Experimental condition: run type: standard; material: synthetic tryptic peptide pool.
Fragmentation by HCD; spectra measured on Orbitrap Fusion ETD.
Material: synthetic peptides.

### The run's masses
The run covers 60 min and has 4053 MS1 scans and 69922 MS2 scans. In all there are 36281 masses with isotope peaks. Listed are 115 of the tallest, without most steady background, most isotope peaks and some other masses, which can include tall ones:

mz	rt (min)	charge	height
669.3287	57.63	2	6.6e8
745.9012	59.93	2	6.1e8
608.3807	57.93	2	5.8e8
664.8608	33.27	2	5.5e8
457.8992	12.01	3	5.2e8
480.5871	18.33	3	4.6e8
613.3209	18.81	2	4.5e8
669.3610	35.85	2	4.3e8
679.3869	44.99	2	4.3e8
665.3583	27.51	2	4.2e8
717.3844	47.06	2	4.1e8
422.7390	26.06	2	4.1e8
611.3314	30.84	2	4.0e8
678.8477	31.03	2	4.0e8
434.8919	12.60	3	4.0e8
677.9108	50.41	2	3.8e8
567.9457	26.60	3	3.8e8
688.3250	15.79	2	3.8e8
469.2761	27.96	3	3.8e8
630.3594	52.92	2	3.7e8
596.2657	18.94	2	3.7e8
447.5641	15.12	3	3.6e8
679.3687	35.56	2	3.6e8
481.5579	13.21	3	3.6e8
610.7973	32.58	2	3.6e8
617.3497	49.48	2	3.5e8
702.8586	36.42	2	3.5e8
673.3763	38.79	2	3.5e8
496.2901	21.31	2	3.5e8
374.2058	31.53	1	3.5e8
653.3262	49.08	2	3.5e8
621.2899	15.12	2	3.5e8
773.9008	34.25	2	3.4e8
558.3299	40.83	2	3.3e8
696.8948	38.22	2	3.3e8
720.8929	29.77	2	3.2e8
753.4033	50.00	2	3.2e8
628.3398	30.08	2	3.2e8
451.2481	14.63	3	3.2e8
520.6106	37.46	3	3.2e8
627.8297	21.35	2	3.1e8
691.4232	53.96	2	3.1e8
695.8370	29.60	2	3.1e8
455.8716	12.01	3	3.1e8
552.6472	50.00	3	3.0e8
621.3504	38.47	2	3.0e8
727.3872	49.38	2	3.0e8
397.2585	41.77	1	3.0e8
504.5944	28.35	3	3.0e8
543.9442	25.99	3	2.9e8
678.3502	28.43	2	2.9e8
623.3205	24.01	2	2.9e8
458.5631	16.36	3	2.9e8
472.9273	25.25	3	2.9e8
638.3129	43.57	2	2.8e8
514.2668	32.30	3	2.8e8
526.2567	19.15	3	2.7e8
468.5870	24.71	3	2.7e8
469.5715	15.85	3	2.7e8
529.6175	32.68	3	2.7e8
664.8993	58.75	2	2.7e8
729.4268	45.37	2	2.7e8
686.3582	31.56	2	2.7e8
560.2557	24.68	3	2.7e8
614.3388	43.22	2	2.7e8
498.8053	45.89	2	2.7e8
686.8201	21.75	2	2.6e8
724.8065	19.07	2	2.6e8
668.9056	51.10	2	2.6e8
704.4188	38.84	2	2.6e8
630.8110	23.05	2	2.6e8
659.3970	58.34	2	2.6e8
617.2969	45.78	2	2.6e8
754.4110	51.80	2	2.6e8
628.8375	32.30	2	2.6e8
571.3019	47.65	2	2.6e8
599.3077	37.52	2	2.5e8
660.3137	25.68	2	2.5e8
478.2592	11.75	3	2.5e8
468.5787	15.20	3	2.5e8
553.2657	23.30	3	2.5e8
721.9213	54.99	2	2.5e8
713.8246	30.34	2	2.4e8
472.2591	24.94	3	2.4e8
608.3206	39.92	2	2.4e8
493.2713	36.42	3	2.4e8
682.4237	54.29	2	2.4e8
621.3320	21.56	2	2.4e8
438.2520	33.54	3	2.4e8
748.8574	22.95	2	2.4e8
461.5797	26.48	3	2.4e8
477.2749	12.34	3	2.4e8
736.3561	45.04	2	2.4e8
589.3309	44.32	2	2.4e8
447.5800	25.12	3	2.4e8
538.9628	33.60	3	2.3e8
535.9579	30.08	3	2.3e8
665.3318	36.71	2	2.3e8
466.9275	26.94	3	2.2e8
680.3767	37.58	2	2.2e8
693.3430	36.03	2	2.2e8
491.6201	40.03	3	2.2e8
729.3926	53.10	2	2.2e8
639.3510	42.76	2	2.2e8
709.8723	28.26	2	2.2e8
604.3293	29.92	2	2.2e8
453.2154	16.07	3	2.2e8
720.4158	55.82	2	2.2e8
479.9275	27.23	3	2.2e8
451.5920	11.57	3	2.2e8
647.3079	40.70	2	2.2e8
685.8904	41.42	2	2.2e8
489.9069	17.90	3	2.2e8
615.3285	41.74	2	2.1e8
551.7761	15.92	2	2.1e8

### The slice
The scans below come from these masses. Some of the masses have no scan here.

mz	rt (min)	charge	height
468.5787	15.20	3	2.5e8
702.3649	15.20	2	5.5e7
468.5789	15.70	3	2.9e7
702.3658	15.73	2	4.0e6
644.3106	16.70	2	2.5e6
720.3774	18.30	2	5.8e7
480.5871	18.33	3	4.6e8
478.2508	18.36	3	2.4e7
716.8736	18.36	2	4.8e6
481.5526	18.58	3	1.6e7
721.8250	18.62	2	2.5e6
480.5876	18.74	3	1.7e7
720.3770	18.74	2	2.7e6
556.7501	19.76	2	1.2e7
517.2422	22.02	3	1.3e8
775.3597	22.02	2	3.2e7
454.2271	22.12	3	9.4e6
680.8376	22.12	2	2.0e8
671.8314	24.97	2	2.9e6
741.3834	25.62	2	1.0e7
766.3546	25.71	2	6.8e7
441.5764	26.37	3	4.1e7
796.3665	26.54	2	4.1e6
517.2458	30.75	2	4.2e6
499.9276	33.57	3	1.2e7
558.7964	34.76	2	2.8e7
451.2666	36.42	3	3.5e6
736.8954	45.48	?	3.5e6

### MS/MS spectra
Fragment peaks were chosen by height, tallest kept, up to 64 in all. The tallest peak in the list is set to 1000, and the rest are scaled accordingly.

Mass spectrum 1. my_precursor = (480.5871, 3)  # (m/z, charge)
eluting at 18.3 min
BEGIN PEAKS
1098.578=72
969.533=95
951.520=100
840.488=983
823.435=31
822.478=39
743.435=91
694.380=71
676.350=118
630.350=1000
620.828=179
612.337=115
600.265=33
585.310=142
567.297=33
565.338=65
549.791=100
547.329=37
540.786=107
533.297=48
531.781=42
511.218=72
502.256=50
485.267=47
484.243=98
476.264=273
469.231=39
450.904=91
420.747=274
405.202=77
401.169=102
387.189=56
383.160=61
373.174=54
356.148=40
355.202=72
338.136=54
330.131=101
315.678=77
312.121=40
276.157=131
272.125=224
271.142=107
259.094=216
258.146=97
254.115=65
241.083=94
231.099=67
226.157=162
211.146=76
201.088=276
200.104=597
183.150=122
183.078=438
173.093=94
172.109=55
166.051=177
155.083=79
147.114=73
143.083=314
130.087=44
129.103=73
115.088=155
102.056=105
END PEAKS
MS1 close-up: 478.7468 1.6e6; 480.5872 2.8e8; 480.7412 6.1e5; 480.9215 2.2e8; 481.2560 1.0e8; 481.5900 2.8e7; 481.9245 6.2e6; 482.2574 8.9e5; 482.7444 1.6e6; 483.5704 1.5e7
Marked peaks: 102.06 is E immonium; 115.09 is internal AA-CO; 129.10 is y1-H2O+; 130.09 is y1-NH3+; 143.08 is internal AA; 147.11 is y1+; 172.11 is a2+; 173.09 is internal AE-CO; 183.08 is b2-NH3+; 183.15 is internal PL-CO; 200.10 is b2+; 201.09 is internal AE; 211.15 is internal PL; 226.16 is internal PK; 231.10 is internal EE-CO; 241.08 is internal EE-H2O; 254.12 is b3-NH3+; 258.15 is y2-H2O+; 259.09 is internal EE; 271.14 is b3+; 272.13 is internal AAE; 276.16 is y2+; 312.12 is internal AEE-H2O; 315.68 is y5++; 330.13 is internal AEE; 338.14 is internal EEP-H2O; 355.20 is internal PKE; 356.15 is internal EEP; 387.19 is y3-H2O+; 401.17 is internal AAEE; 405.20 is y3+; 420.75 is y7++; 469.23 is internal EEPL; 476.26 is y8-H2O++; 484.24 is internal PKEE; 485.27 is y8++; 533.30 is y4+; 540.79 is y9-H2O++; 549.79 is y9++; 565.34 is internal PLPKE; 585.31 is y10++; 600.27 is b6+; 612.34 is y5-H2O+; 620.83 is y11++; 630.35 is y5+; 676.35 is y12-NH3++; 694.38 is internal PLPKEE; 743.44 is y6+; 822.48 is y7-H2O+; 840.49 is y7+; 951.52 is y8-H2O+; 969.53 is y8+; 1098.58 is y9+
Suggested sequence: AQAAEEPLPKEEK
Chance of being right: 99%

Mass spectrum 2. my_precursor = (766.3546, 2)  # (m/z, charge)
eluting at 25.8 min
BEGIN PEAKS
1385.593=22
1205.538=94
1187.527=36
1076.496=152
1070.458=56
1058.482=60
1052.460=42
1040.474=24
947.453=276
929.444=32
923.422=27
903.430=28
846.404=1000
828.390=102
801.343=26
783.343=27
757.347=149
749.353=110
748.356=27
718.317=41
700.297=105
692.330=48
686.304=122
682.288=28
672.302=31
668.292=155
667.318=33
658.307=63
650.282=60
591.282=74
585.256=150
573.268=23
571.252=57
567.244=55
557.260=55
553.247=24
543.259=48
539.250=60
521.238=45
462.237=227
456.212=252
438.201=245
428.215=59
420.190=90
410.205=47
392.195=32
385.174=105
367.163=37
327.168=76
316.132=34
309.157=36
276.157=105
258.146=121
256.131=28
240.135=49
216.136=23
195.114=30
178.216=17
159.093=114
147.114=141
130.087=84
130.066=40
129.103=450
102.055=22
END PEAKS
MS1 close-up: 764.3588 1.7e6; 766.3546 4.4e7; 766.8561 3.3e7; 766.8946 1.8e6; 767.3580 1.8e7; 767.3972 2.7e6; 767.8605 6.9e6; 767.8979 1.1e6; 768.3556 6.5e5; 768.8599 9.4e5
Marked peaks: 102.06 is a1+; 129.10 is y1-H2O+; 130.09 is y1-NH3+; 147.11 is y1+; 159.09 is W immonium; 256.13 is internal TPG; 258.15 is y2-H2O+; 276.16 is y2+; 309.16 is b3-H2O+; 316.13 is internal EW; 327.17 is b3+; 385.17 is internal ETPG; 428.22 is a4+; 438.20 is b4-H2O+; 456.21 is b4+; 462.24 is y3+; 557.26 is a5+; 567.24 is b5-H2O+; 571.25 is internal PGTEW; 573.27 is y4-H2O+; 585.26 is b5+; 591.28 is y4+; 658.31 is a6+; 667.32 is y11++; 668.29 is b6-H2O+; 686.30 is b6+; 692.33 is y5+; 700.30 is internal PGTEWE; 749.35 is y6+; 757.35 is parent-H2O++; 828.39 is y7-H2O+; 846.40 is y7+; 923.42 is b9-H2O+; 929.44 is y8-H2O+; 947.45 is y8+; 1052.46 is b10-H2O+; 1058.48 is y9-H2O+; 1076.50 is y9+; 1187.53 is y10-H2O+; 1205.54 is y10+; 1385.59 is b12+
Suggested sequence: ES[-18.0106]KEETPGTEWEK
Chance of being right: 50%
Close rivals: E[-18.0106]SKEETPGTEWEK, 40%
The site of the modification is ambiguous.

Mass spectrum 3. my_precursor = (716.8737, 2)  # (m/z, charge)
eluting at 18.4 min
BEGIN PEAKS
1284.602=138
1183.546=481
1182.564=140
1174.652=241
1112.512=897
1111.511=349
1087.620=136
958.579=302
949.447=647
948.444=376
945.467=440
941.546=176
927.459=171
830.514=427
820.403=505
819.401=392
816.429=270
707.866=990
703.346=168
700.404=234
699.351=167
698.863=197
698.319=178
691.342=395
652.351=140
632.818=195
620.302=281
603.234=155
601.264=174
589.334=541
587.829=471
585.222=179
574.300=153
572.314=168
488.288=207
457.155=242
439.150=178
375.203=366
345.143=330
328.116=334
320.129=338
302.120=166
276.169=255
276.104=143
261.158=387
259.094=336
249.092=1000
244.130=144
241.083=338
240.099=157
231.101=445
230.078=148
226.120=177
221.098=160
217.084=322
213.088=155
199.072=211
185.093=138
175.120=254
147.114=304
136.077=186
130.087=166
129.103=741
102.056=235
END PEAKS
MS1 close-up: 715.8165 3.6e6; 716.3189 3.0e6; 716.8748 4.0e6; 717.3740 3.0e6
Marked peaks: 102.06 is a1+; 129.10 is y1-H2O+; 130.09 is y1-NH3+; 147.11 is y1+; 199.07 is internal ES-H2O; 217.08 is internal ES; 231.10 is a2+; 241.08 is b2-H2O+; 244.13 is y2-NH3+; 259.09 is b2+; 261.16 is y2+; 328.12 is b3-H2O+; 345.14 is internal SEQ; 375.20 is y3+; 457.16 is b4-H2O+; 488.29 is y4+; 572.31 is y5-NH3+; 585.22 is b5-H2O+; 587.83 is y10++; 589.33 is y5+; 603.23 is b5+; 652.35 is y11++; 700.40 is y6-NH3+; 707.87 is parent-H2O++; 830.51 is y7+; 927.46 is b8-H2O+; 941.55 is y8-NH3+; 945.47 is b8+; 958.58 is y8+; 1087.62 is y9+; 1174.65 is y10+
Suggested sequence: EESEQIKTLNNK
Chance of being right: 99%

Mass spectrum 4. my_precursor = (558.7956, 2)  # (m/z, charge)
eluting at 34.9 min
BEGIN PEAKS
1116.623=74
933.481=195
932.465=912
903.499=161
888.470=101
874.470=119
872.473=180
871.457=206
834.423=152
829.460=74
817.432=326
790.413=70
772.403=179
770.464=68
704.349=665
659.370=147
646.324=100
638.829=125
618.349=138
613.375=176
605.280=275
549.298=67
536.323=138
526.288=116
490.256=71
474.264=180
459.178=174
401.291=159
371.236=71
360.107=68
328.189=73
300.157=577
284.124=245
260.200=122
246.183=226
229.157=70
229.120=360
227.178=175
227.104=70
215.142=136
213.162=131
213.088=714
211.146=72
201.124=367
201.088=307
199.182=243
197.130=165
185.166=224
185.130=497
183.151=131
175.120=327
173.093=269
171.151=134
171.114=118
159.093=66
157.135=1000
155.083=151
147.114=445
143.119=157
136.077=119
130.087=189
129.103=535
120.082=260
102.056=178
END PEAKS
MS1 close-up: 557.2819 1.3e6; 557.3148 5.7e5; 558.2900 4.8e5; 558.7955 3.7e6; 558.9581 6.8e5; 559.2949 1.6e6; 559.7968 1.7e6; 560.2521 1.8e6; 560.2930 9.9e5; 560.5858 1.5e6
Marked peaks: 102.06 is E immonium; 129.10 is y1-H2O+; 130.09 is y1-NH3+; 147.11 is y1+; 157.14 is a2+; 185.13 is b2+; 229.16 is y2-NH3+; 246.18 is y2+; 300.16 is b3+; 328.19 is internal DIV; 360.11 is internal DED; 459.18 is internal VDED; 490.26 is y4+; 605.28 is y5+; 704.35 is y6+; 817.43 is y7+; 932.47 is y8+; 933.48 is y8+ isotope
Suggested sequence: ALDIVDEDVK
Chance of being right: 99%

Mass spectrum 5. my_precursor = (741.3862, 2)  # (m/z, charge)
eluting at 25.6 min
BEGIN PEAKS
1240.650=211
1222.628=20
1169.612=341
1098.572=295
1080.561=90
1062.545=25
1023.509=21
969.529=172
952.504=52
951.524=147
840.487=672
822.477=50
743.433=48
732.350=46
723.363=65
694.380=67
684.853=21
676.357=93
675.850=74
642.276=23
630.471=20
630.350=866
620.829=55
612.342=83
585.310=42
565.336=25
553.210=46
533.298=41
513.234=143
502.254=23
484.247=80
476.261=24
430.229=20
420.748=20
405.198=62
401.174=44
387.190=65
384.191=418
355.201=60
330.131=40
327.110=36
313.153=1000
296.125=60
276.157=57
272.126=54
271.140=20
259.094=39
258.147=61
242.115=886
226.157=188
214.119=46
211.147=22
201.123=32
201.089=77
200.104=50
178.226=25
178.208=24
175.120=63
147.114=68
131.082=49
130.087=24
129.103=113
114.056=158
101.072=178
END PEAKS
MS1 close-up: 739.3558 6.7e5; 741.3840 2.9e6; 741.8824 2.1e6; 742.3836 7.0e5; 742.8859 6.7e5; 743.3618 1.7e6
Against scan 1, this peptide measures about 42.02 Da heavier. The peaks in common include that scan's y5+, y6+, y7+, y7++, y8+, y9+, y10++ and y11++. Shifted by that mass: scan 1's b2+ to 242.12, b3+ to 313.15, b6+ to 642.28.
Marked peaks: 101.07 is Q immonium; 114.06 is b1+; 129.10 is y1-H2O+; 130.09 is y1-NH3+; 147.11 is y1+; 200.10 is internal QA; 201.09 is internal AE; 211.15 is internal PL; 214.12 is a2+; 226.16 is internal PK; 242.12 is b2+; 258.15 is y2-H2O+; 259.09 is internal EE; 271.14 is internal QAA; 272.13 is internal AAE; 276.16 is y2+; 296.13 is b3-NH3+; 313.15 is b3+; 330.13 is internal AEE; 355.20 is internal PKE; 384.19 is b4+; 387.19 is y3-H2O+; 401.17 is internal AAEE; 405.20 is y3+; 420.75 is y7++; 476.26 is y8-H2O++; 484.25 is internal PKEE; 513.23 is b5+; 533.30 is y4+; 565.34 is internal PLPKE; 585.31 is y10++; 612.34 is y5-H2O+; 620.83 is y11++; 630.35 is y5+; 642.28 is b6+; 675.85 is y12-H2O++; 676.36 is y12-H2O++ isotope; 684.85 is y12++; 694.38 is internal PLPKEE; 743.43 is y6+; 822.48 is y7-H2O+; 840.49 is y7+; 951.52 is y8-H2O+; 952.50 is y8-NH3+; 969.53 is y8+; 1080.56 is y9-H2O+; 1098.57 is y9+; 1169.61 is y10+; 1222.63 is y11-H2O+; 1240.65 is y11+
Suggested sequence: [+42.0106]-AQAAEEPLPKEEK
Chance of being right: 90%

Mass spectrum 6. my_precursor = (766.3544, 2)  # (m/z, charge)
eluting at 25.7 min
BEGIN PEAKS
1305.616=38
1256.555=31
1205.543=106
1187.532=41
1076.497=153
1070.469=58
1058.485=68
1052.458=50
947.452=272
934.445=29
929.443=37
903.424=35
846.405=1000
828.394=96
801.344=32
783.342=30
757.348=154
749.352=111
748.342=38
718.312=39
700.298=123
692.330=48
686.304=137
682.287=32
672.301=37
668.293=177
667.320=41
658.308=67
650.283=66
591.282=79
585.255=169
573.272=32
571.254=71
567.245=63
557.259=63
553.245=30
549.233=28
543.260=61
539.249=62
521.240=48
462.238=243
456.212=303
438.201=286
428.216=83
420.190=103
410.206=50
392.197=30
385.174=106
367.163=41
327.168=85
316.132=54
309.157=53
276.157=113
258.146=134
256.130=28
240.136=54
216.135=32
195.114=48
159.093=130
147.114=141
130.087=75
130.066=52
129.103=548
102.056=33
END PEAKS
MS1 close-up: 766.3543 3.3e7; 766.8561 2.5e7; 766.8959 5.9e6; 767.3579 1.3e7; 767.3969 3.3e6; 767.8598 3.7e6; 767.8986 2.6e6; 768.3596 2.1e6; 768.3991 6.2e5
Marked peaks: 102.06 is a1+; 129.10 is y1-H2O+; 130.09 is y1-NH3+; 147.11 is y1+; 159.09 is W immonium; 256.13 is internal TPG; 258.15 is y2-H2O+; 276.16 is y2+; 309.16 is b3-H2O+; 316.13 is internal EW; 327.17 is b3+; 385.17 is internal ETPG; 428.22 is a4+; 438.20 is b4-H2O+; 456.21 is b4+; 462.24 is y3+; 557.26 is a5+; 567.25 is b5-H2O+; 571.25 is internal PGTEW; 573.27 is y4-H2O+; 585.26 is b5+; 591.28 is y4+; 658.31 is a6+; 667.32 is y11++; 668.29 is b6-H2O+; 686.30 is b6+; 692.33 is y5+; 700.30 is internal PGTEWE; 749.35 is y6+; 757.35 is parent-H2O++; 828.39 is y7-H2O+; 846.41 is y7+; 929.44 is y8-H2O+; 947.45 is y8+; 1052.46 is b10-H2O+; 1058.49 is y9-H2O+; 1070.47 is b10+; 1076.50 is y9+; 1187.53 is y10-H2O+; 1205.54 is y10+; 1256.56 is b11+
Suggested sequence: ES[-18.0106]KEETPGTEWEK
Chance of being right: 50%
Close rivals: E[-18.0106]SKEETPGTEWEK, 40%
The site of the modification is ambiguous.

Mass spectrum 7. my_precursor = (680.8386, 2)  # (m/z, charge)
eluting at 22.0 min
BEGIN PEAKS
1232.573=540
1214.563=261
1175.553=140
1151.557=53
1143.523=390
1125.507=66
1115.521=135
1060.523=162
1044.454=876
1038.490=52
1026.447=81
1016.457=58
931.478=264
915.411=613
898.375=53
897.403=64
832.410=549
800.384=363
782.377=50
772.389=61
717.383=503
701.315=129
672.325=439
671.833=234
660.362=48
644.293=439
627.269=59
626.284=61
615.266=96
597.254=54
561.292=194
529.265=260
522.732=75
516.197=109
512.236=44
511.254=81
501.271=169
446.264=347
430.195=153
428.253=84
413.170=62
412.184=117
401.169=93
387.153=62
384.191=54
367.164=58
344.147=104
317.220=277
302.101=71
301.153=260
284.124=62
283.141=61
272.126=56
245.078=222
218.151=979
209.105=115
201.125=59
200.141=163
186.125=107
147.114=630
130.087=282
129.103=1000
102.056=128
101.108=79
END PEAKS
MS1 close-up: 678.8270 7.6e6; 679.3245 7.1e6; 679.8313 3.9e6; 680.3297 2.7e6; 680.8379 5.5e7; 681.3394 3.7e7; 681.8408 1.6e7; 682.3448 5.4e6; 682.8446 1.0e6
Marked peaks: 101.11 is a1+; 102.06 is E immonium; 129.10 is y1-H2O+; 130.09 is y1-NH3+; 147.11 is y1+; 186.13 is b2+; 200.14 is y2-H2O+; 201.13 is y2-NH3+; 218.15 is y2+; 245.08 is internal DE; 272.13 is internal VDG; 283.14 is b3-H2O+; 284.12 is b3-NH3+; 301.15 is b3+; 302.10 is internal GDE; 317.22 is y3+; 344.15 is internal DEV; 387.15 is internal DGVD; 401.17 is internal GDEV; 412.18 is b4-H2O+; 413.17 is b4-NH3+; 428.25 is y4-H2O+; 430.20 is b4+; 446.26 is y4+; 501.27 is a5+; 511.25 is b5-H2O+; 512.24 is b5-NH3+; 522.73 is b10++; 529.27 is b5+; 561.29 is y5+; 626.28 is b6-H2O+; 627.27 is b6-NH3+; 644.29 is b6+; 660.36 is y6+; 671.83 is parent-H2O++; 672.33 is parent-NH3++; 701.32 is b7+; 717.38 is y7+; 772.39 is a8+; 782.38 is b8-H2O+; 800.38 is b8+; 832.41 is y8+; 897.40 is b9-H2O+; 915.41 is b9+; 931.48 is y9+; 1016.46 is a10+; 1026.45 is b10-H2O+; 1044.45 is b10+; 1060.52 is y10+; 1115.52 is a11+; 1125.51 is b11-H2O+; 1143.52 is b11+; 1175.55 is y11+; 1214.56 is b12+; 1232.57 is y12+
Suggested sequence: KGDEVDGVDEVAK
Chance of being right: 99%

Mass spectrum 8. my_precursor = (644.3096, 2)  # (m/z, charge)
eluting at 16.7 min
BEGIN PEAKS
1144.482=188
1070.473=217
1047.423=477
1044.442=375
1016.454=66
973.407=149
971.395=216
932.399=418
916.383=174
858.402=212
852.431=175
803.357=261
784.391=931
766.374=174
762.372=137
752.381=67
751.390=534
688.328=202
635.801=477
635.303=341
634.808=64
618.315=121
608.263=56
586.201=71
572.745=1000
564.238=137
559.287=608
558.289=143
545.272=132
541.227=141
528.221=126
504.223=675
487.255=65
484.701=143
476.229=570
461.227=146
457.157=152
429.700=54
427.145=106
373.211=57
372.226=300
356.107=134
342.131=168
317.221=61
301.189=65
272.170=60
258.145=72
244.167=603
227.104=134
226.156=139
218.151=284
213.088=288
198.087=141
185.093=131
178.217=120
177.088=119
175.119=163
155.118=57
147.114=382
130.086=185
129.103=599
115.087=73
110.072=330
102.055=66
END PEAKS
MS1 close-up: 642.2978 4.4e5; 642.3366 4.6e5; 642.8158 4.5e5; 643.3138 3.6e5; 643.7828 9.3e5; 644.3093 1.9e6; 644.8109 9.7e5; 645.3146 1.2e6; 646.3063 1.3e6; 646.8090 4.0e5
Marked peaks: no ion series assigned
Suggested sequence: unassigned

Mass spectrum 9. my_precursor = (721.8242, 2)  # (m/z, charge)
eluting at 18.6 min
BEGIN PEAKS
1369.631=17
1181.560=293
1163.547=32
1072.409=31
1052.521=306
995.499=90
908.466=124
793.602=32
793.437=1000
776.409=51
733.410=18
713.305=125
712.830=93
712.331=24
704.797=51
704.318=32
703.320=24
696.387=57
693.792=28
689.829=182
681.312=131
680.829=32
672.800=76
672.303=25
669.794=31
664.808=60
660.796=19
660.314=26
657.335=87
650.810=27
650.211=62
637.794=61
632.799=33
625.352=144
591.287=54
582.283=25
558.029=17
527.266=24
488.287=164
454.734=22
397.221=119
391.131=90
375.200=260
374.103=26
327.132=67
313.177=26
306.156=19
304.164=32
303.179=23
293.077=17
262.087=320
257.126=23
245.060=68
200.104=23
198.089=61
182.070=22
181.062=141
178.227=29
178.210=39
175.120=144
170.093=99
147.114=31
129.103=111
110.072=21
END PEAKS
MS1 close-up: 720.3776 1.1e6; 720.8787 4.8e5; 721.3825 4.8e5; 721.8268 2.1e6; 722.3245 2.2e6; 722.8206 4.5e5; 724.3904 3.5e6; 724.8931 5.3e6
Marked peaks: 110.07 is H immonium; 175.12 is y1+; 198.09 is b2-CH4SO+; 245.06 is b2-NH3+; 262.09 is b2+; 304.16 is y2+; 306.16 is internal PAH; 327.13 is b3-CH4SO+; 374.10 is b3-NH3+; 375.20 is y3+; 391.13 is b3+; 397.22 is y7++; 454.73 is y8++; 488.29 is y4+; 582.28 is y11-H2O++; 591.29 is y11++; 625.35 is y5+; 632.80 is y12-CH4SO++; 650.21 is b6+; 664.81 is y12++; 689.83 is parent-CH4SO++; 696.39 is y6+; 712.83 is parent-H2O++; 713.31 is parent-NH3++; 776.41 is y7-NH3+; 793.44 is y7+; 908.47 is y8+; 995.50 is y9+; 1052.52 is y10+; 1163.55 is y11-H2O+; 1181.56 is y11+
Suggested sequence: NM[+15.9949]EGSDPAHIAER
Chance of being right: 99%

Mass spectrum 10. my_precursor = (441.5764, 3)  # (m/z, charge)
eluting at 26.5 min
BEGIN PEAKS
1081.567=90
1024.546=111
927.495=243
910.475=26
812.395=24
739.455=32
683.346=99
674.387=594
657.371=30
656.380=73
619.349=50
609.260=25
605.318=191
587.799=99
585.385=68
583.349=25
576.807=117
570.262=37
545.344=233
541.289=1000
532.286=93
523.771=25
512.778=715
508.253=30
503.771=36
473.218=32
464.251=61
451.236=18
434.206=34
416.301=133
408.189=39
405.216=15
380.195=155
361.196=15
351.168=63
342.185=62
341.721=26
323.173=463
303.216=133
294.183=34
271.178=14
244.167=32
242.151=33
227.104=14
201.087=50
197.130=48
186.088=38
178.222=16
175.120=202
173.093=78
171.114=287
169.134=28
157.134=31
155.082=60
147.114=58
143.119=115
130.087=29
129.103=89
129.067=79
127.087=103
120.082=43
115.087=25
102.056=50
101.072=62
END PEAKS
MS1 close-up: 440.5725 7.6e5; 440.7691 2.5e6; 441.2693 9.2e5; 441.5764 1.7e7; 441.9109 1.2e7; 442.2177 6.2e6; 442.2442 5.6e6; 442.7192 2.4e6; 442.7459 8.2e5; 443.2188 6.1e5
Marked peaks: 101.07 is internal GA-CO; 102.06 is E immonium; 127.09 is internal GP-CO; 129.07 is internal GA; 143.12 is a2+; 155.08 is internal GP; 171.11 is b2+; 175.12 is y1+; 186.09 is internal GAG; 242.15 is b3+; 303.22 is y2+; 351.17 is internal PD[-18.0106]GV; 361.20 is y10+++; 416.30 is y3+; 464.25 is y8++; 503.77 is y9-H2O++; 512.78 is y9++; 532.29 is y10-H2O++; 541.29 is y10++; 545.34 is y4+; 576.81 is y11++; 605.32 is y12++; 609.26 is internal PD[-18.0106]GVEE; 656.38 is y5-H2O+; 674.39 is y5+; 910.48 is y8-NH3+; 927.50 is y8+; 1024.55 is y9+; 1081.57 is y10+
Suggested sequence: LGAGPD[-18.0106]GVEEIKR
Chance of being right: 85%

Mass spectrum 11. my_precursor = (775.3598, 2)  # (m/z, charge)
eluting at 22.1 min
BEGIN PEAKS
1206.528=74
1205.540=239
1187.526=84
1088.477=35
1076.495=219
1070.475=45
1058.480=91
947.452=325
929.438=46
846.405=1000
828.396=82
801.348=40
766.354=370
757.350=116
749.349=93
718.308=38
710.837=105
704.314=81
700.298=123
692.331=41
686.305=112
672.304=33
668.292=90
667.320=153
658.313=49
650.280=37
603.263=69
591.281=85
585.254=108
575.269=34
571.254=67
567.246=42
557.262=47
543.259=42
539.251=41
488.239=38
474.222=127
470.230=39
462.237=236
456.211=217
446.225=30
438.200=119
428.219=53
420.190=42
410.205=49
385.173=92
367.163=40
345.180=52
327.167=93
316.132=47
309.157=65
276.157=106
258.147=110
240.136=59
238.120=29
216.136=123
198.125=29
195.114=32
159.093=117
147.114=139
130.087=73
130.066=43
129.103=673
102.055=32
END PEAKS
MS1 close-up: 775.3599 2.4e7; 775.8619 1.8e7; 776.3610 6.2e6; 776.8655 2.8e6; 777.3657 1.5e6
Marked peaks: 102.06 is a1+; 129.10 is y1-H2O+; 130.09 is y1-NH3+; 147.11 is y1+; 159.09 is W immonium; 198.13 is internal SK-H2O; 216.14 is internal SK; 258.15 is y2-H2O+; 276.16 is y2+; 316.13 is internal EW; 327.17 is b3-H2O+; 345.18 is b3+; 385.17 is internal ETPG; 446.23 is a4+; 456.21 is b4-H2O+; 462.24 is y3+; 474.22 is b4+; 488.24 is internal KEET; 571.25 is internal PGTEW; 575.27 is a5+; 585.25 is b5-H2O+; 591.28 is y4+; 603.26 is b5+; 658.31 is y11-H2O++; 667.32 is y11++; 686.31 is b6-H2O+; 692.33 is y5+; 700.30 is internal PGTEWE; 704.31 is b6+; 710.84 is y12++; 749.35 is y6+; 766.35 is parent-H2O++; 828.40 is y7-H2O+; 846.41 is y7+; 929.44 is y8-H2O+; 947.45 is y8+; 1058.48 is y9-H2O+; 1070.48 is b10-H2O+; 1076.50 is y9+; 1088.48 is b10+; 1187.53 is y10-H2O+; 1205.54 is y10+; 1206.53 is y10+ isotope
Suggested sequence: ESKEETPGTEWEK
Chance of being right: 99%

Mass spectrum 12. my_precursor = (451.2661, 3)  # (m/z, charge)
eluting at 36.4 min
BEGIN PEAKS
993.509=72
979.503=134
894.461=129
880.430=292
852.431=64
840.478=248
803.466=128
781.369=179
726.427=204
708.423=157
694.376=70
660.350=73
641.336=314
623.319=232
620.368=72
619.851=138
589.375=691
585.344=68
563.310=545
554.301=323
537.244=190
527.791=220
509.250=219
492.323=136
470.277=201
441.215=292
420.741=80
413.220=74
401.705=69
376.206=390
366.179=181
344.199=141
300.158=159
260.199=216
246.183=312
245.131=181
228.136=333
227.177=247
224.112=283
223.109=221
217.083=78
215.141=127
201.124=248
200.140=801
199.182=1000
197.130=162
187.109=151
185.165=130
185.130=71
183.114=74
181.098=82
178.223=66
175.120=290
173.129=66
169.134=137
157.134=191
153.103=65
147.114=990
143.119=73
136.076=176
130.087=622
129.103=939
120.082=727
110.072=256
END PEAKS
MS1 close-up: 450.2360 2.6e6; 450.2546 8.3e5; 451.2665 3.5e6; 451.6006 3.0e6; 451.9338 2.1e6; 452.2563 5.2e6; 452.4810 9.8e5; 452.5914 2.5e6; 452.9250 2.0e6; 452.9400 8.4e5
Marked peaks: 110.07 is H immonium; 120.08 is F immonium; 129.10 is y1-H2O+; 130.09 is y1-NH3+; 147.11 is y1+; 157.13 is internal LA-CO; 173.13 is y3++; 185.13 is internal LA; 199.18 is a2+; 227.18 is b2+; 245.13 is internal PF; 246.18 is y2+; 300.16 is internal LAD; 344.20 is internal PFV; 420.74 is y7++; 470.28 is y8++; 492.32 is y4+; 527.79 is y9++; 554.30 is y10-H2O++; 563.31 is y10++; 589.38 is y5+; 619.85 is y11++; 726.43 is y6+; 840.48 is y7+
Suggested sequence: ILADVNHPFVVK
Chance of being right: 99%

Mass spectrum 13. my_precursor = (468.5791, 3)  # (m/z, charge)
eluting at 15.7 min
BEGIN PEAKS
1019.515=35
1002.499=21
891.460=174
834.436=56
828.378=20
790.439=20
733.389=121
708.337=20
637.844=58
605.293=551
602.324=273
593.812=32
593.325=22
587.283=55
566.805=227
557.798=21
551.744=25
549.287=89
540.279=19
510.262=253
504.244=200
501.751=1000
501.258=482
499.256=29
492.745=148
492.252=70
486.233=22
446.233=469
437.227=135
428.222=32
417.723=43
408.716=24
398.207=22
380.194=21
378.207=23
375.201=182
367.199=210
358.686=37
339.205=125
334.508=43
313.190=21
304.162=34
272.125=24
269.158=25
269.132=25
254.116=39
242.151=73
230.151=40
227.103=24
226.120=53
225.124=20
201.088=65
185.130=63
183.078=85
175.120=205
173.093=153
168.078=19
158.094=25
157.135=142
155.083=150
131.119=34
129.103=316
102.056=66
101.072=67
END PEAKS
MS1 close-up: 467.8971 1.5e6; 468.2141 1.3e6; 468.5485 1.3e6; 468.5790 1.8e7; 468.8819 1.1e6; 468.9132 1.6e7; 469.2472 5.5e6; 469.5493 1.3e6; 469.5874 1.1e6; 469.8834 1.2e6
Marked peaks: 101.07 is Q immonium; 102.06 is a1+; 157.14 is internal AL-CO; 158.09 is y1-NH3+; 173.09 is a2+; 175.12 is y1+; 183.08 is b2-H2O+; 185.13 is internal AL; 201.09 is b2+; 230.15 is internal TK; 242.15 is internal LQ; 254.12 is b3-H2O+; 272.13 is b3+; 304.16 is y2+; 313.19 is internal ALQ; 358.69 is y6-NH3++; 367.20 is y6++; 375.20 is y3+; 378.21 is y10+++; 408.72 is y7-H2O++; 417.72 is y7++; 437.23 is y8-H2O++; 446.23 is y8++; 486.23 is y4-H2O+; 501.26 is y9-H2O++; 501.75 is y9-NH3++; 504.24 is y4+; 510.26 is y9++; 557.80 is y10-H2O++; 566.81 is y10++; 587.28 is y5-H2O+; 593.81 is y11-NH3++; 602.32 is y11++; 605.29 is y5+; 637.84 is y12++; 733.39 is y6+; 834.44 is y7+; 891.46 is y8+; 1002.50 is y9-NH3+; 1019.52 is y9+
Suggested sequence: EAALQGTKTEAER
Chance of being right: 99%

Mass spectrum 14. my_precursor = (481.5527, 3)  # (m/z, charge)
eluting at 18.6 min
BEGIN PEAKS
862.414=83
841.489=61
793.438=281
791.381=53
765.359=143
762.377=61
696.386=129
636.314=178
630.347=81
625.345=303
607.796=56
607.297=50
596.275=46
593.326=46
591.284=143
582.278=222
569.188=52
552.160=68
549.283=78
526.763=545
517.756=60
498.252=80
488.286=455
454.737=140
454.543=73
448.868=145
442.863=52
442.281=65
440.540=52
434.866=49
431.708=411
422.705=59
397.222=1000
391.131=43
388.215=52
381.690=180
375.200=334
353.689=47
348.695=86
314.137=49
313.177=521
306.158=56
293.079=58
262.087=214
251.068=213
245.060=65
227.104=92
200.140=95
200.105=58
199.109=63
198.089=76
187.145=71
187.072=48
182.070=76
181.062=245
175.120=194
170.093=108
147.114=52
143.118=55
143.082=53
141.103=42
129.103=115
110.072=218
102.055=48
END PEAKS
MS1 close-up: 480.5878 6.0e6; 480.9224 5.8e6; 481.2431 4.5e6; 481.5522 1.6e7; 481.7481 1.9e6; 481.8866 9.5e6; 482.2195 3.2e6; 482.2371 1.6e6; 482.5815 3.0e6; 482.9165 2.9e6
The same neutral mass as scan 9, in a different charge state and at about the same time. Shared peaks include that scan's y3+, y4+, y5+, y6+, y7+, y7++, y8++ and y11++.
Marked peaks: 102.06 is E immonium; 110.07 is H immonium; 175.12 is y1+; 187.07 is internal EG; 198.09 is b2-CH4SO+; 245.06 is b2-NH3+; 262.09 is b2+; 306.16 is internal PAH; 313.18 is y5++; 348.70 is y6++; 375.20 is y3+; 388.22 is y7-H2O++; 391.13 is b3+; 397.22 is y7++; 454.74 is y8++; 488.29 is y4+; 498.25 is y9++; 517.76 is y10-H2O++; 526.76 is y10++; 582.28 is y11-H2O++; 591.28 is y11++; 625.35 is y5+; 696.39 is y6+; 793.44 is y7+
Suggested sequence: NM[+15.9949]EGSDPAHIAER
Chance of being right: 99%

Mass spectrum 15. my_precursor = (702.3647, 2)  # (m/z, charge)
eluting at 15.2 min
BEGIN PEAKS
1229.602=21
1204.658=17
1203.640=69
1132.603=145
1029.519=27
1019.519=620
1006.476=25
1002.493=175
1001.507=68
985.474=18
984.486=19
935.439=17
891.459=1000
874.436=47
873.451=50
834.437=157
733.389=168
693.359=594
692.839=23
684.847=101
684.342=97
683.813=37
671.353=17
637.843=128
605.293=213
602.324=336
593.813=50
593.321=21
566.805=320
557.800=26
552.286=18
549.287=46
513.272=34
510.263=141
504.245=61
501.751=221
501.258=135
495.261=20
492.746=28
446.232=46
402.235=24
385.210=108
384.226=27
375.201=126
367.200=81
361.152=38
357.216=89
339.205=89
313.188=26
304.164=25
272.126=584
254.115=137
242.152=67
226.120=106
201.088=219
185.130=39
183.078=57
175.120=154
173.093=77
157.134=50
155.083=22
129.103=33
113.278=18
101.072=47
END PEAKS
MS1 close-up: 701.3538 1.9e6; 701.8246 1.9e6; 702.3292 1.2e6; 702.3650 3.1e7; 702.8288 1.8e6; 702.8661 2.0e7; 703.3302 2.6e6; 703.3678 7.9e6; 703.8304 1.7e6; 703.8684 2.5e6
The same neutral mass as scan 13, at another charge. Shared peaks include that scan's y7+, y8+, y8++, y9+, y9++, y10++, y11++ and y12++.
Marked peaks: 101.07 is Q immonium; 157.13 is internal AL-CO; 173.09 is a2+; 175.12 is y1+; 183.08 is b2-H2O+; 185.13 is internal AL; 201.09 is b2+; 242.15 is internal LQ; 254.12 is b3-H2O+; 272.13 is b3+; 304.16 is y2+; 313.19 is internal ALQ; 357.22 is a4+; 367.20 is y6++; 375.20 is y3+; 384.23 is internal AALQ; 385.21 is b4+; 446.23 is y8++; 495.26 is b5-H2O+; 501.26 is y9-H2O++; 501.75 is y9-NH3++; 504.25 is y4+; 510.26 is y9++; 513.27 is b5+; 552.29 is b6-H2O+; 557.80 is y10-H2O++; 566.81 is y10++; 593.32 is y11-H2O++; 593.81 is y11-NH3++; 602.32 is y11++; 605.29 is y5+; 637.84 is y12++; 693.36 is parent-H2O++; 733.39 is y6+; 834.44 is y7+; 873.45 is y8-H2O+; 874.44 is y8-NH3+; 891.46 is y8+; 1001.51 is y9-H2O+; 1002.49 is y9-NH3+; 1019.52 is y9+; 1029.52 is b10+; 1132.60 is y10+; 1203.64 is y11+; 1204.66 is y11+ isotope; 1229.60 is b12+
Suggested sequence: EAALQGTKTEAER
Chance of being right: 99%

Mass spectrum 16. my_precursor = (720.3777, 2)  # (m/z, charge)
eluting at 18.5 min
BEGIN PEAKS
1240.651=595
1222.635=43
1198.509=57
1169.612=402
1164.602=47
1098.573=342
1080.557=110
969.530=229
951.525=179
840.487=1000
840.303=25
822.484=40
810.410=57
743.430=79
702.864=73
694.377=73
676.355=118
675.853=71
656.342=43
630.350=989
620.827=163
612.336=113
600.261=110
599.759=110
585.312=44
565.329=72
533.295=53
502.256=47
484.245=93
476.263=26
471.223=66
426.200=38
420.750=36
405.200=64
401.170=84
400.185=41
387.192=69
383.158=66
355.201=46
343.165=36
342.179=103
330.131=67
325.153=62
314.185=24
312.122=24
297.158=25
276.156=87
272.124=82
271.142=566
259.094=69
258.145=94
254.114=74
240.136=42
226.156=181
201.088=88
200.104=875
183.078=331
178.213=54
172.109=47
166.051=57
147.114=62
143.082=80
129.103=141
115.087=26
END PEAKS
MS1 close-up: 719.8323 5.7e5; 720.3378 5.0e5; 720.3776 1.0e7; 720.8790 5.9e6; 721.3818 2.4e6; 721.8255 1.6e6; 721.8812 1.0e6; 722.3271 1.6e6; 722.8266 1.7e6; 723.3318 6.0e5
Same neutral mass as scan 1, in a different charge state and at about the same time. Recurring here: that scan's y5+, y6+, y7+, y7++, y8+, y9+, y10++ and y11++.
Marked peaks: 115.09 is internal AA-CO; 129.10 is y1-H2O+; 143.08 is internal AA; 147.11 is y1+; 172.11 is a2+; 183.08 is b2-NH3+; 200.10 is b2+; 201.09 is internal AE; 226.16 is internal PK; 254.11 is b3-NH3+; 258.15 is y2-H2O+; 259.09 is internal EE; 271.14 is b3+; 272.12 is internal AAE; 276.16 is y2+; 312.12 is internal AEE-H2O; 314.19 is a4+; 325.15 is b4-NH3+; 330.13 is internal AEE; 342.18 is b4+; 355.20 is internal PKE; 387.19 is y3-H2O+; 400.19 is internal QAAE; 401.17 is internal AAEE; 405.20 is y3+; 420.75 is y7++; 471.22 is b5+; 476.26 is y8-H2O++; 484.25 is internal PKEE; 533.30 is y4+; 565.33 is internal PLPKE; 585.31 is y10++; 600.26 is b6+; 612.34 is y5-H2O+; 620.83 is y11++; 630.35 is y5+; 675.85 is y12-H2O++; 694.38 is internal PLPKEE; 743.43 is y6+; 810.41 is b8+; 822.48 is y7-H2O+; 840.49 is y7+; 951.53 is y8-H2O+; 969.53 is y8+; 1080.56 is y9-H2O+; 1098.57 is y9+; 1164.60 is b11+; 1169.61 is y10+; 1222.64 is y11-H2O+; 1240.65 is y11+
Suggested sequence: AQAAEEPLPKEEK
Chance of being right: 99%

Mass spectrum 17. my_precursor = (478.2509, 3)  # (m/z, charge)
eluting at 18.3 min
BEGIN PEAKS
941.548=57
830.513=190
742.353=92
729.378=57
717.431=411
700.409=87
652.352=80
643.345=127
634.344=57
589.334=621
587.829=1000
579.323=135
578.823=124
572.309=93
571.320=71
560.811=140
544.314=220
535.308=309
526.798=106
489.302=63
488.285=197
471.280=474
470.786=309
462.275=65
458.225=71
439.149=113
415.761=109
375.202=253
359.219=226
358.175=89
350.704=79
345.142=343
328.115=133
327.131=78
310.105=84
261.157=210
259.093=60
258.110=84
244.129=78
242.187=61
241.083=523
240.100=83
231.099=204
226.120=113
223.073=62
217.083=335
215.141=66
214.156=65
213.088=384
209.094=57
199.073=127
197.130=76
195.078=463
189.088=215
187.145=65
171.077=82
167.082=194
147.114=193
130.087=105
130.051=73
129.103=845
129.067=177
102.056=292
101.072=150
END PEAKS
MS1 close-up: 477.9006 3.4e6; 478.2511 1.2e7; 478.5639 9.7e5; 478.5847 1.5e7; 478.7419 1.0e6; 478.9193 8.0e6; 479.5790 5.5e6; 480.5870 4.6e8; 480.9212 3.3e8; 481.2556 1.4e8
Same neutral mass as scan 3, in a different charge state and at about the same time. The peaks in common include that scan's y1+, y2+, y3+, y4+, y5+, y7+, y10++ and y11++.
Marked peaks: 101.07 is Q immonium; 102.06 is a1+; 129.10 is y1-H2O+; 130.09 is y1-NH3+; 147.11 is y1+; 187.15 is internal TL-CO; 189.09 is internal ES-CO; 197.13 is internal TL-H2O; 199.07 is internal ES-H2O; 215.14 is internal TL; 217.08 is internal ES; 231.10 is a2+; 240.10 is internal EQ-H2O; 241.08 is b2-H2O+; 242.19 is internal IK; 244.13 is y2-NH3+; 258.11 is internal EQ; 259.09 is b2+; 261.16 is y2+; 327.13 is internal SEQ-H2O; 328.12 is b3-H2O+; 345.14 is internal SEQ; 350.70 is y6-NH3++; 358.18 is y3-NH3+; 359.22 is y6++; 375.20 is y3+; 415.76 is y7++; 458.23 is internal SEQI; 470.79 is y8-H2O++; 471.28 is y8-NH3++; 488.29 is y4+; 535.31 is y9-H2O++; 544.31 is y9++; 571.32 is y5-H2O+; 572.31 is y5-NH3+; 578.82 is y10-H2O++; 579.32 is y10-H2O++ isotope; 587.83 is y10++; 589.33 is y5+; 643.35 is y11-H2O++; 652.35 is y11++; 700.41 is y6-NH3+; 717.43 is y6+; 830.51 is y7+; 941.55 is y8-NH3+
Suggested sequence: EESEQIKTLNNK
Chance of being right: 99%

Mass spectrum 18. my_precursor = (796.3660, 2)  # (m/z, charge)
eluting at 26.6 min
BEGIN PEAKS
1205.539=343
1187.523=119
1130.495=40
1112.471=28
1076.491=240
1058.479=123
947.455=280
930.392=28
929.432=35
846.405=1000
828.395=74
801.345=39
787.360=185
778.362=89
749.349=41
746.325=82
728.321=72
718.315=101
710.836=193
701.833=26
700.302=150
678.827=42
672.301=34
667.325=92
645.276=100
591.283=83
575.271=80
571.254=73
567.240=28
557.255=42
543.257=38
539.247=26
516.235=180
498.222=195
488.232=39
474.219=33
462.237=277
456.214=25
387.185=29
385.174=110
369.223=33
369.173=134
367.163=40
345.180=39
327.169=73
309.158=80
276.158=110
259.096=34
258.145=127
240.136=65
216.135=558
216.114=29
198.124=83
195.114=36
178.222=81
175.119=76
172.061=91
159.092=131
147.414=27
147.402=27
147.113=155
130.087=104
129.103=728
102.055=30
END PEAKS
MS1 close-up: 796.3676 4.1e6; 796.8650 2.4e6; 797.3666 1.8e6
Compared with scan 11, this peptide measures about 42.01 Da heavier. Shared peaks include that scan's y4+, y6+, y7+, y8+, y9+, y10+, y11++ and y12++. Shifted by that mass: that scan's b3+ to 387.19, b4+ to 516.24, b5+ to 645.28, b6+ to 746.33, b10+ to 1130.50.
Marked peaks: 102.06 is E immonium; 129.10 is y1-H2O+; 130.09 is y1-NH3+; 147.11 is y1+; 159.09 is W immonium; 172.06 is b1+; 198.12 is internal SK-H2O; 216.14 is internal SK; 258.15 is y2-H2O+; 259.10 is b2+; 276.16 is y2+; 327.17 is internal SKE-H2O; 345.18 is internal SKE; 369.17 is b3-H2O+; 385.17 is internal ETPG; 387.19 is b3+; 462.24 is y3+; 474.22 is internal SKEE; 488.23 is a4+; 498.22 is b4-H2O+; 516.24 is b4+; 571.25 is internal PGTEW; 591.28 is y4+; 645.28 is b5+; 667.33 is y11++; 700.30 is internal PGTEWE; 701.83 is y12-H2O++; 710.84 is y12++; 728.32 is b6-H2O+; 746.33 is b6+; 749.35 is y6+; 787.36 is parent-H2O++; 828.40 is y7-H2O+; 846.41 is y7+; 929.43 is y8-H2O+; 947.46 is y8+; 1058.48 is y9-H2O+; 1076.49 is y9+; 1112.47 is b10-H2O+; 1130.50 is b10+; 1187.52 is y10-H2O+; 1205.54 is y10+
Suggested sequence: [+42.0106]-ESKEETPGTEWEK
Chance of being right: 90%

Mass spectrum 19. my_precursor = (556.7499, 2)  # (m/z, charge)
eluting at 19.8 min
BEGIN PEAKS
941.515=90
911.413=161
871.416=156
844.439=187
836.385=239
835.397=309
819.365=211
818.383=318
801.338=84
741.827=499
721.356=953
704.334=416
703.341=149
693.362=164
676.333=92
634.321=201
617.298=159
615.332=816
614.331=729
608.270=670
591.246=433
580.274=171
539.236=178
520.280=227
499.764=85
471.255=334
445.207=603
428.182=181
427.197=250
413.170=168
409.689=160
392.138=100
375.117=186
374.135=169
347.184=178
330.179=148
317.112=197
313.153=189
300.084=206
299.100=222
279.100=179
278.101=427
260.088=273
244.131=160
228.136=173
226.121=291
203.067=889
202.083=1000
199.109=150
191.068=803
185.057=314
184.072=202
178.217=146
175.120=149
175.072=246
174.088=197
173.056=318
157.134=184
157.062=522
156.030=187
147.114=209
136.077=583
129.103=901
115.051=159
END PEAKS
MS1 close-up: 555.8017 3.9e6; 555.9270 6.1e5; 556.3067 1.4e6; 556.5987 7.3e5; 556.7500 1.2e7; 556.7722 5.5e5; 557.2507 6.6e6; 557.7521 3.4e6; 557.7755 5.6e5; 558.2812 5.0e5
Marked peaks: 136.08 is Y immonium; 173.06 is y2-H2O+; 174.09 is a2+; 175.07 is internal SD-CO; 184.07 is b2-H2O+; 185.06 is b2-NH3+; 191.07 is y2+; 202.08 is b2+; 203.07 is internal SD; 228.14 is internal LN; 244.13 is internal KD; 260.09 is y3-H2O+; 278.10 is y3+; 279.10 is internal DY; 299.10 is internal NSD-H2O; 313.15 is b3-NH3+; 317.11 is internal NSD; 330.18 is b3+; 374.14 is y4-H2O+; 375.12 is y4-NH3+; 409.69 is b7-NH3++; 427.20 is b4-H2O+; 428.18 is b4-NH3+; 445.21 is b4+; 520.28 is internal KDYL; 580.27 is a5+; 591.25 is b5-NH3+; 608.27 is b5+; 693.36 is a6+; 703.34 is b6-H2O+; 704.33 is b6-NH3+; 721.36 is b6+; 835.40 is b7+; 911.41 is y8+
Suggested sequence: SNKDYLNSDG
Chance of being right: 99%

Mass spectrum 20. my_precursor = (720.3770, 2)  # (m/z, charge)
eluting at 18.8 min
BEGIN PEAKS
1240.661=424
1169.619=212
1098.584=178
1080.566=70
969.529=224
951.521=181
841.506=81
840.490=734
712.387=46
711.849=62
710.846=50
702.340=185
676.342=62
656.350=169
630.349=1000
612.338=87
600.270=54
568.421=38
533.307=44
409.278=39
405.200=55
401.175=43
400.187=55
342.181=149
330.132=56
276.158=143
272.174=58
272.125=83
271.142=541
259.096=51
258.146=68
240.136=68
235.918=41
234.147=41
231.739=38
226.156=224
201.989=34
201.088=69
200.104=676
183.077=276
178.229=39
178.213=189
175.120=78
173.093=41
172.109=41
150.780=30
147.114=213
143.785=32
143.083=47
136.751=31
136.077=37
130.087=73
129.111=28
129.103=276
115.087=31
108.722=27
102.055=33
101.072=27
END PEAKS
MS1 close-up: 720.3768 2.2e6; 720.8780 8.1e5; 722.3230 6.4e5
The same neutral mass as scan 1, at another charge. The peaks in common include that scan's y1+, y2+, y3+, y4+, y5+, y7+, y8+ and y9+.
Marked peaks: 101.07 is Q immonium; 102.06 is E immonium; 115.09 is internal AA-CO; 129.10 is y1-H2O+; 130.09 is y1-NH3+; 143.08 is internal AA; 147.11 is y1+; 172.11 is a2+; 173.09 is internal AE-CO; 183.08 is b2-NH3+; 200.10 is b2+; 201.09 is internal AE; 226.16 is internal PK; 258.15 is y2-H2O+; 259.10 is internal EE; 271.14 is b3+; 272.13 is internal AAE; 276.16 is y2+; 330.13 is internal AEE; 342.18 is b4+; 400.19 is internal QAAE; 401.18 is internal AAEE; 405.20 is y3+; 533.31 is y4+; 600.27 is b6+; 612.34 is y5-H2O+; 630.35 is y5+; 676.34 is y12-NH3++; 711.85 is parent-NH3++; 840.49 is y7+; 841.51 is y7+ isotope; 951.52 is y8-H2O+; 969.53 is y8+; 1080.57 is y9-H2O+; 1098.58 is y9+; 1169.62 is y10+; 1240.66 is y11+
Suggested sequence: AQAAEEPLPKEEK
Chance of being right: 99%

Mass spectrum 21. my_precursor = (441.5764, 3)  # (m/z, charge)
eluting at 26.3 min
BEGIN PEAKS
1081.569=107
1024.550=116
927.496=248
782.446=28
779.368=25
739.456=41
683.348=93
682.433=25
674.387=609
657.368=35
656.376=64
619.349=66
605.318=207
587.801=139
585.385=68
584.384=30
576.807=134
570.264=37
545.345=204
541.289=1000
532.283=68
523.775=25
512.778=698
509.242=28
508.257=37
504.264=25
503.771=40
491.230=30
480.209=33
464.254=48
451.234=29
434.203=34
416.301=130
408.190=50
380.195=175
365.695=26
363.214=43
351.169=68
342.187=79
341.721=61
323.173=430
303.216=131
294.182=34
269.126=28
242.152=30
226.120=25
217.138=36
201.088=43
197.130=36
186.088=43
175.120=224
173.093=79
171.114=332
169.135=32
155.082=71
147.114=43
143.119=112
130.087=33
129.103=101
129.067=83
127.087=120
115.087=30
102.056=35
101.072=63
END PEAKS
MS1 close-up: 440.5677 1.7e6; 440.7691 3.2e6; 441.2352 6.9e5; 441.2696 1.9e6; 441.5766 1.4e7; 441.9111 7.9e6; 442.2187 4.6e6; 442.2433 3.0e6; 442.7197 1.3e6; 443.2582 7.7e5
Same precursor as scan 10 and at about the same time. Shared peaks include scan 10's y8+, y8++, y9+, y9++, y10+, y10++, y11++ and y12++.
Marked peaks: 101.07 is internal GA-CO; 102.06 is E immonium; 127.09 is internal GP-CO; 129.07 is internal GA; 143.12 is a2+; 155.08 is internal GP; 171.11 is b2+; 175.12 is y1+; 186.09 is internal GAG; 226.12 is internal AGP; 242.15 is b3+; 303.22 is y2+; 351.17 is internal PD[-18.0106]GV; 416.30 is y3+; 464.25 is y8++; 480.21 is internal PD[-18.0106]GVE; 503.77 is y9-H2O++; 504.26 is y9-NH3++; 512.78 is y9++; 532.28 is y10-H2O++; 541.29 is y10++; 545.35 is y4+; 576.81 is y11++; 605.32 is y12++; 656.38 is y5-H2O+; 674.39 is y5+; 927.50 is y8+; 1024.55 is y9+; 1081.57 is y10+
Suggested sequence: LGAGPD[-18.0106]GVEEIKR
Chance of being right: 85%

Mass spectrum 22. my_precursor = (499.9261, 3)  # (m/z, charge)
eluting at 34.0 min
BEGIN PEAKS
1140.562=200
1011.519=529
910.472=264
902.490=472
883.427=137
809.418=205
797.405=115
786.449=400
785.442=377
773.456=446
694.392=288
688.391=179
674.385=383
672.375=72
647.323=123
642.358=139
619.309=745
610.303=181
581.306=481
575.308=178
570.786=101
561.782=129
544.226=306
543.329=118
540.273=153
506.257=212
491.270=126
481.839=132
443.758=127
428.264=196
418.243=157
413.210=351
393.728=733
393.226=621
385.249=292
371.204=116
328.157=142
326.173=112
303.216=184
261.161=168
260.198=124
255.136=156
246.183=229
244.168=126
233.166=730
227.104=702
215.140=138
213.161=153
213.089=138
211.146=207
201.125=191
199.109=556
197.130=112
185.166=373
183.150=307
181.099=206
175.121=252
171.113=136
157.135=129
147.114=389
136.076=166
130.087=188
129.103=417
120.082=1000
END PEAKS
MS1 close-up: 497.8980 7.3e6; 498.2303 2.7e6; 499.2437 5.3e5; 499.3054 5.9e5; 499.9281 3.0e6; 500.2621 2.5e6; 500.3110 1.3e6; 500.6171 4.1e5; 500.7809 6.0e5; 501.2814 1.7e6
Marked peaks: no ion series assigned
Suggested sequence: unknown

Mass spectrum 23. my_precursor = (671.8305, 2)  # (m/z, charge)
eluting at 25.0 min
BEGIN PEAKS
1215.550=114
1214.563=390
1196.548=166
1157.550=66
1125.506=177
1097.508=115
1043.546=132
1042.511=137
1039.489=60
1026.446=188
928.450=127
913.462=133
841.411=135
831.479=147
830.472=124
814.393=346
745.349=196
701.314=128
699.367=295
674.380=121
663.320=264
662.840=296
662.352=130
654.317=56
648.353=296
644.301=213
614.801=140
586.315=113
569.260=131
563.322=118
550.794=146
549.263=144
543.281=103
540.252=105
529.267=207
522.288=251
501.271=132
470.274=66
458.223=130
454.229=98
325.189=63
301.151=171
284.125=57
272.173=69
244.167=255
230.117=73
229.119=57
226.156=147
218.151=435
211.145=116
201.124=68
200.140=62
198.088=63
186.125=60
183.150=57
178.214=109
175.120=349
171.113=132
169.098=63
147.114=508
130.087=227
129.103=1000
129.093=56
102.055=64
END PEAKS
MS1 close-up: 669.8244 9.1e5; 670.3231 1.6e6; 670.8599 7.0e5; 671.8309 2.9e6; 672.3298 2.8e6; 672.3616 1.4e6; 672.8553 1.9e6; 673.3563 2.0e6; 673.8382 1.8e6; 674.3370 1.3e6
Compared with scan 7, the neutral mass is about 18.02 Da lighter. Shared peaks include scan 7's b2+, b3+, b5+, b6+, b7+, y1+ and y2+. Moved by the same mass: that scan's b10+ to 1026.45, b11+ to 1125.51, b12+ to 1196.55, y5+ to 543.28, y7+ to 699.37.
Marked peaks: 102.06 is E immonium; 129.10 is y1-H2O+; 130.09 is y1-NH3+; 147.11 is y1+; 169.10 is b2-NH3+; 171.11 is internal VA; 186.13 is b2+; 200.14 is y2-H2O+; 201.12 is y2-NH3+; 218.15 is y2+; 229.12 is internal EV; 284.13 is b3-NH3+; 301.15 is b3+; 501.27 is a5+; 529.27 is b5+; 543.28 is y5+; 644.30 is b6+; 663.32 is parent-NH3++; 699.37 is y7+; 701.31 is b7+; 814.39 is y8+; 913.46 is y9+; 1026.45 is b10+; 1042.51 is y10+; 1097.51 is a11+; 1125.51 is b11+; 1157.55 is y11+; 1196.55 is b12+; 1214.56 is y12+; 1215.55 is y12+ isotope
Suggested sequence: KGDEVDGVD[-18.0106]EVAK
Chance of being right: 60%
Close rivals: KGDEVDGVDE[-18.0106]VAK, 30%
The site of the modification is ambiguous.

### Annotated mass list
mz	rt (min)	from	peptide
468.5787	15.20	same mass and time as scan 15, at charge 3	EAALQGTKTEAER
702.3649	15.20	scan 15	EAALQGTKTEAER
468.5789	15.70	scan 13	EAALQGTKTEAER
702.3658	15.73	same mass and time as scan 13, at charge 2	EAALQGTKTEAER
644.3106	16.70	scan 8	unlabelled
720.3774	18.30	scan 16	AQAAEEPLPKEEK
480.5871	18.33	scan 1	AQAAEEPLPKEEK
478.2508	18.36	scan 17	EESEQIKTLNNK
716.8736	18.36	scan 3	EESEQIKTLNNK
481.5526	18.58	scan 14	NM[+15.9949]EGSDPAHIAER
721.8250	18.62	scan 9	NM[+15.9949]EGSDPAHIAER
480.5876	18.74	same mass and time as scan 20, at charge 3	AQAAEEPLPKEEK
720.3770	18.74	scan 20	AQAAEEPLPKEEK
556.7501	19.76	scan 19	SNKDYLNSDG
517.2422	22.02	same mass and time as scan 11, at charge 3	ESKEETPGTEWEK
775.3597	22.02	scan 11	ESKEETPGTEWEK
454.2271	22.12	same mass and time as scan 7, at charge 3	KGDEVDGVDEVAK
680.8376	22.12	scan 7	KGDEVDGVDEVAK
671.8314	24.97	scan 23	KGDEVDGVD[-18.0106]EVAK (site uncertain)
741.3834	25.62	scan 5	[+42.0106]-AQAAEEPLPKEEK
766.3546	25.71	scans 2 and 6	ES[-18.0106]KEETPGTEWEK (site uncertain)
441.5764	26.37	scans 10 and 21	LGAGPD[-18.0106]GVEEIKR
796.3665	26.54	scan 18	[+42.0106]-ESKEETPGTEWEK
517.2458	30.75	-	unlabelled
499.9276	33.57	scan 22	unlabelled
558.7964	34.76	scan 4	ALDIVDEDVK
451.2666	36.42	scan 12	ILADVNHPFVVK
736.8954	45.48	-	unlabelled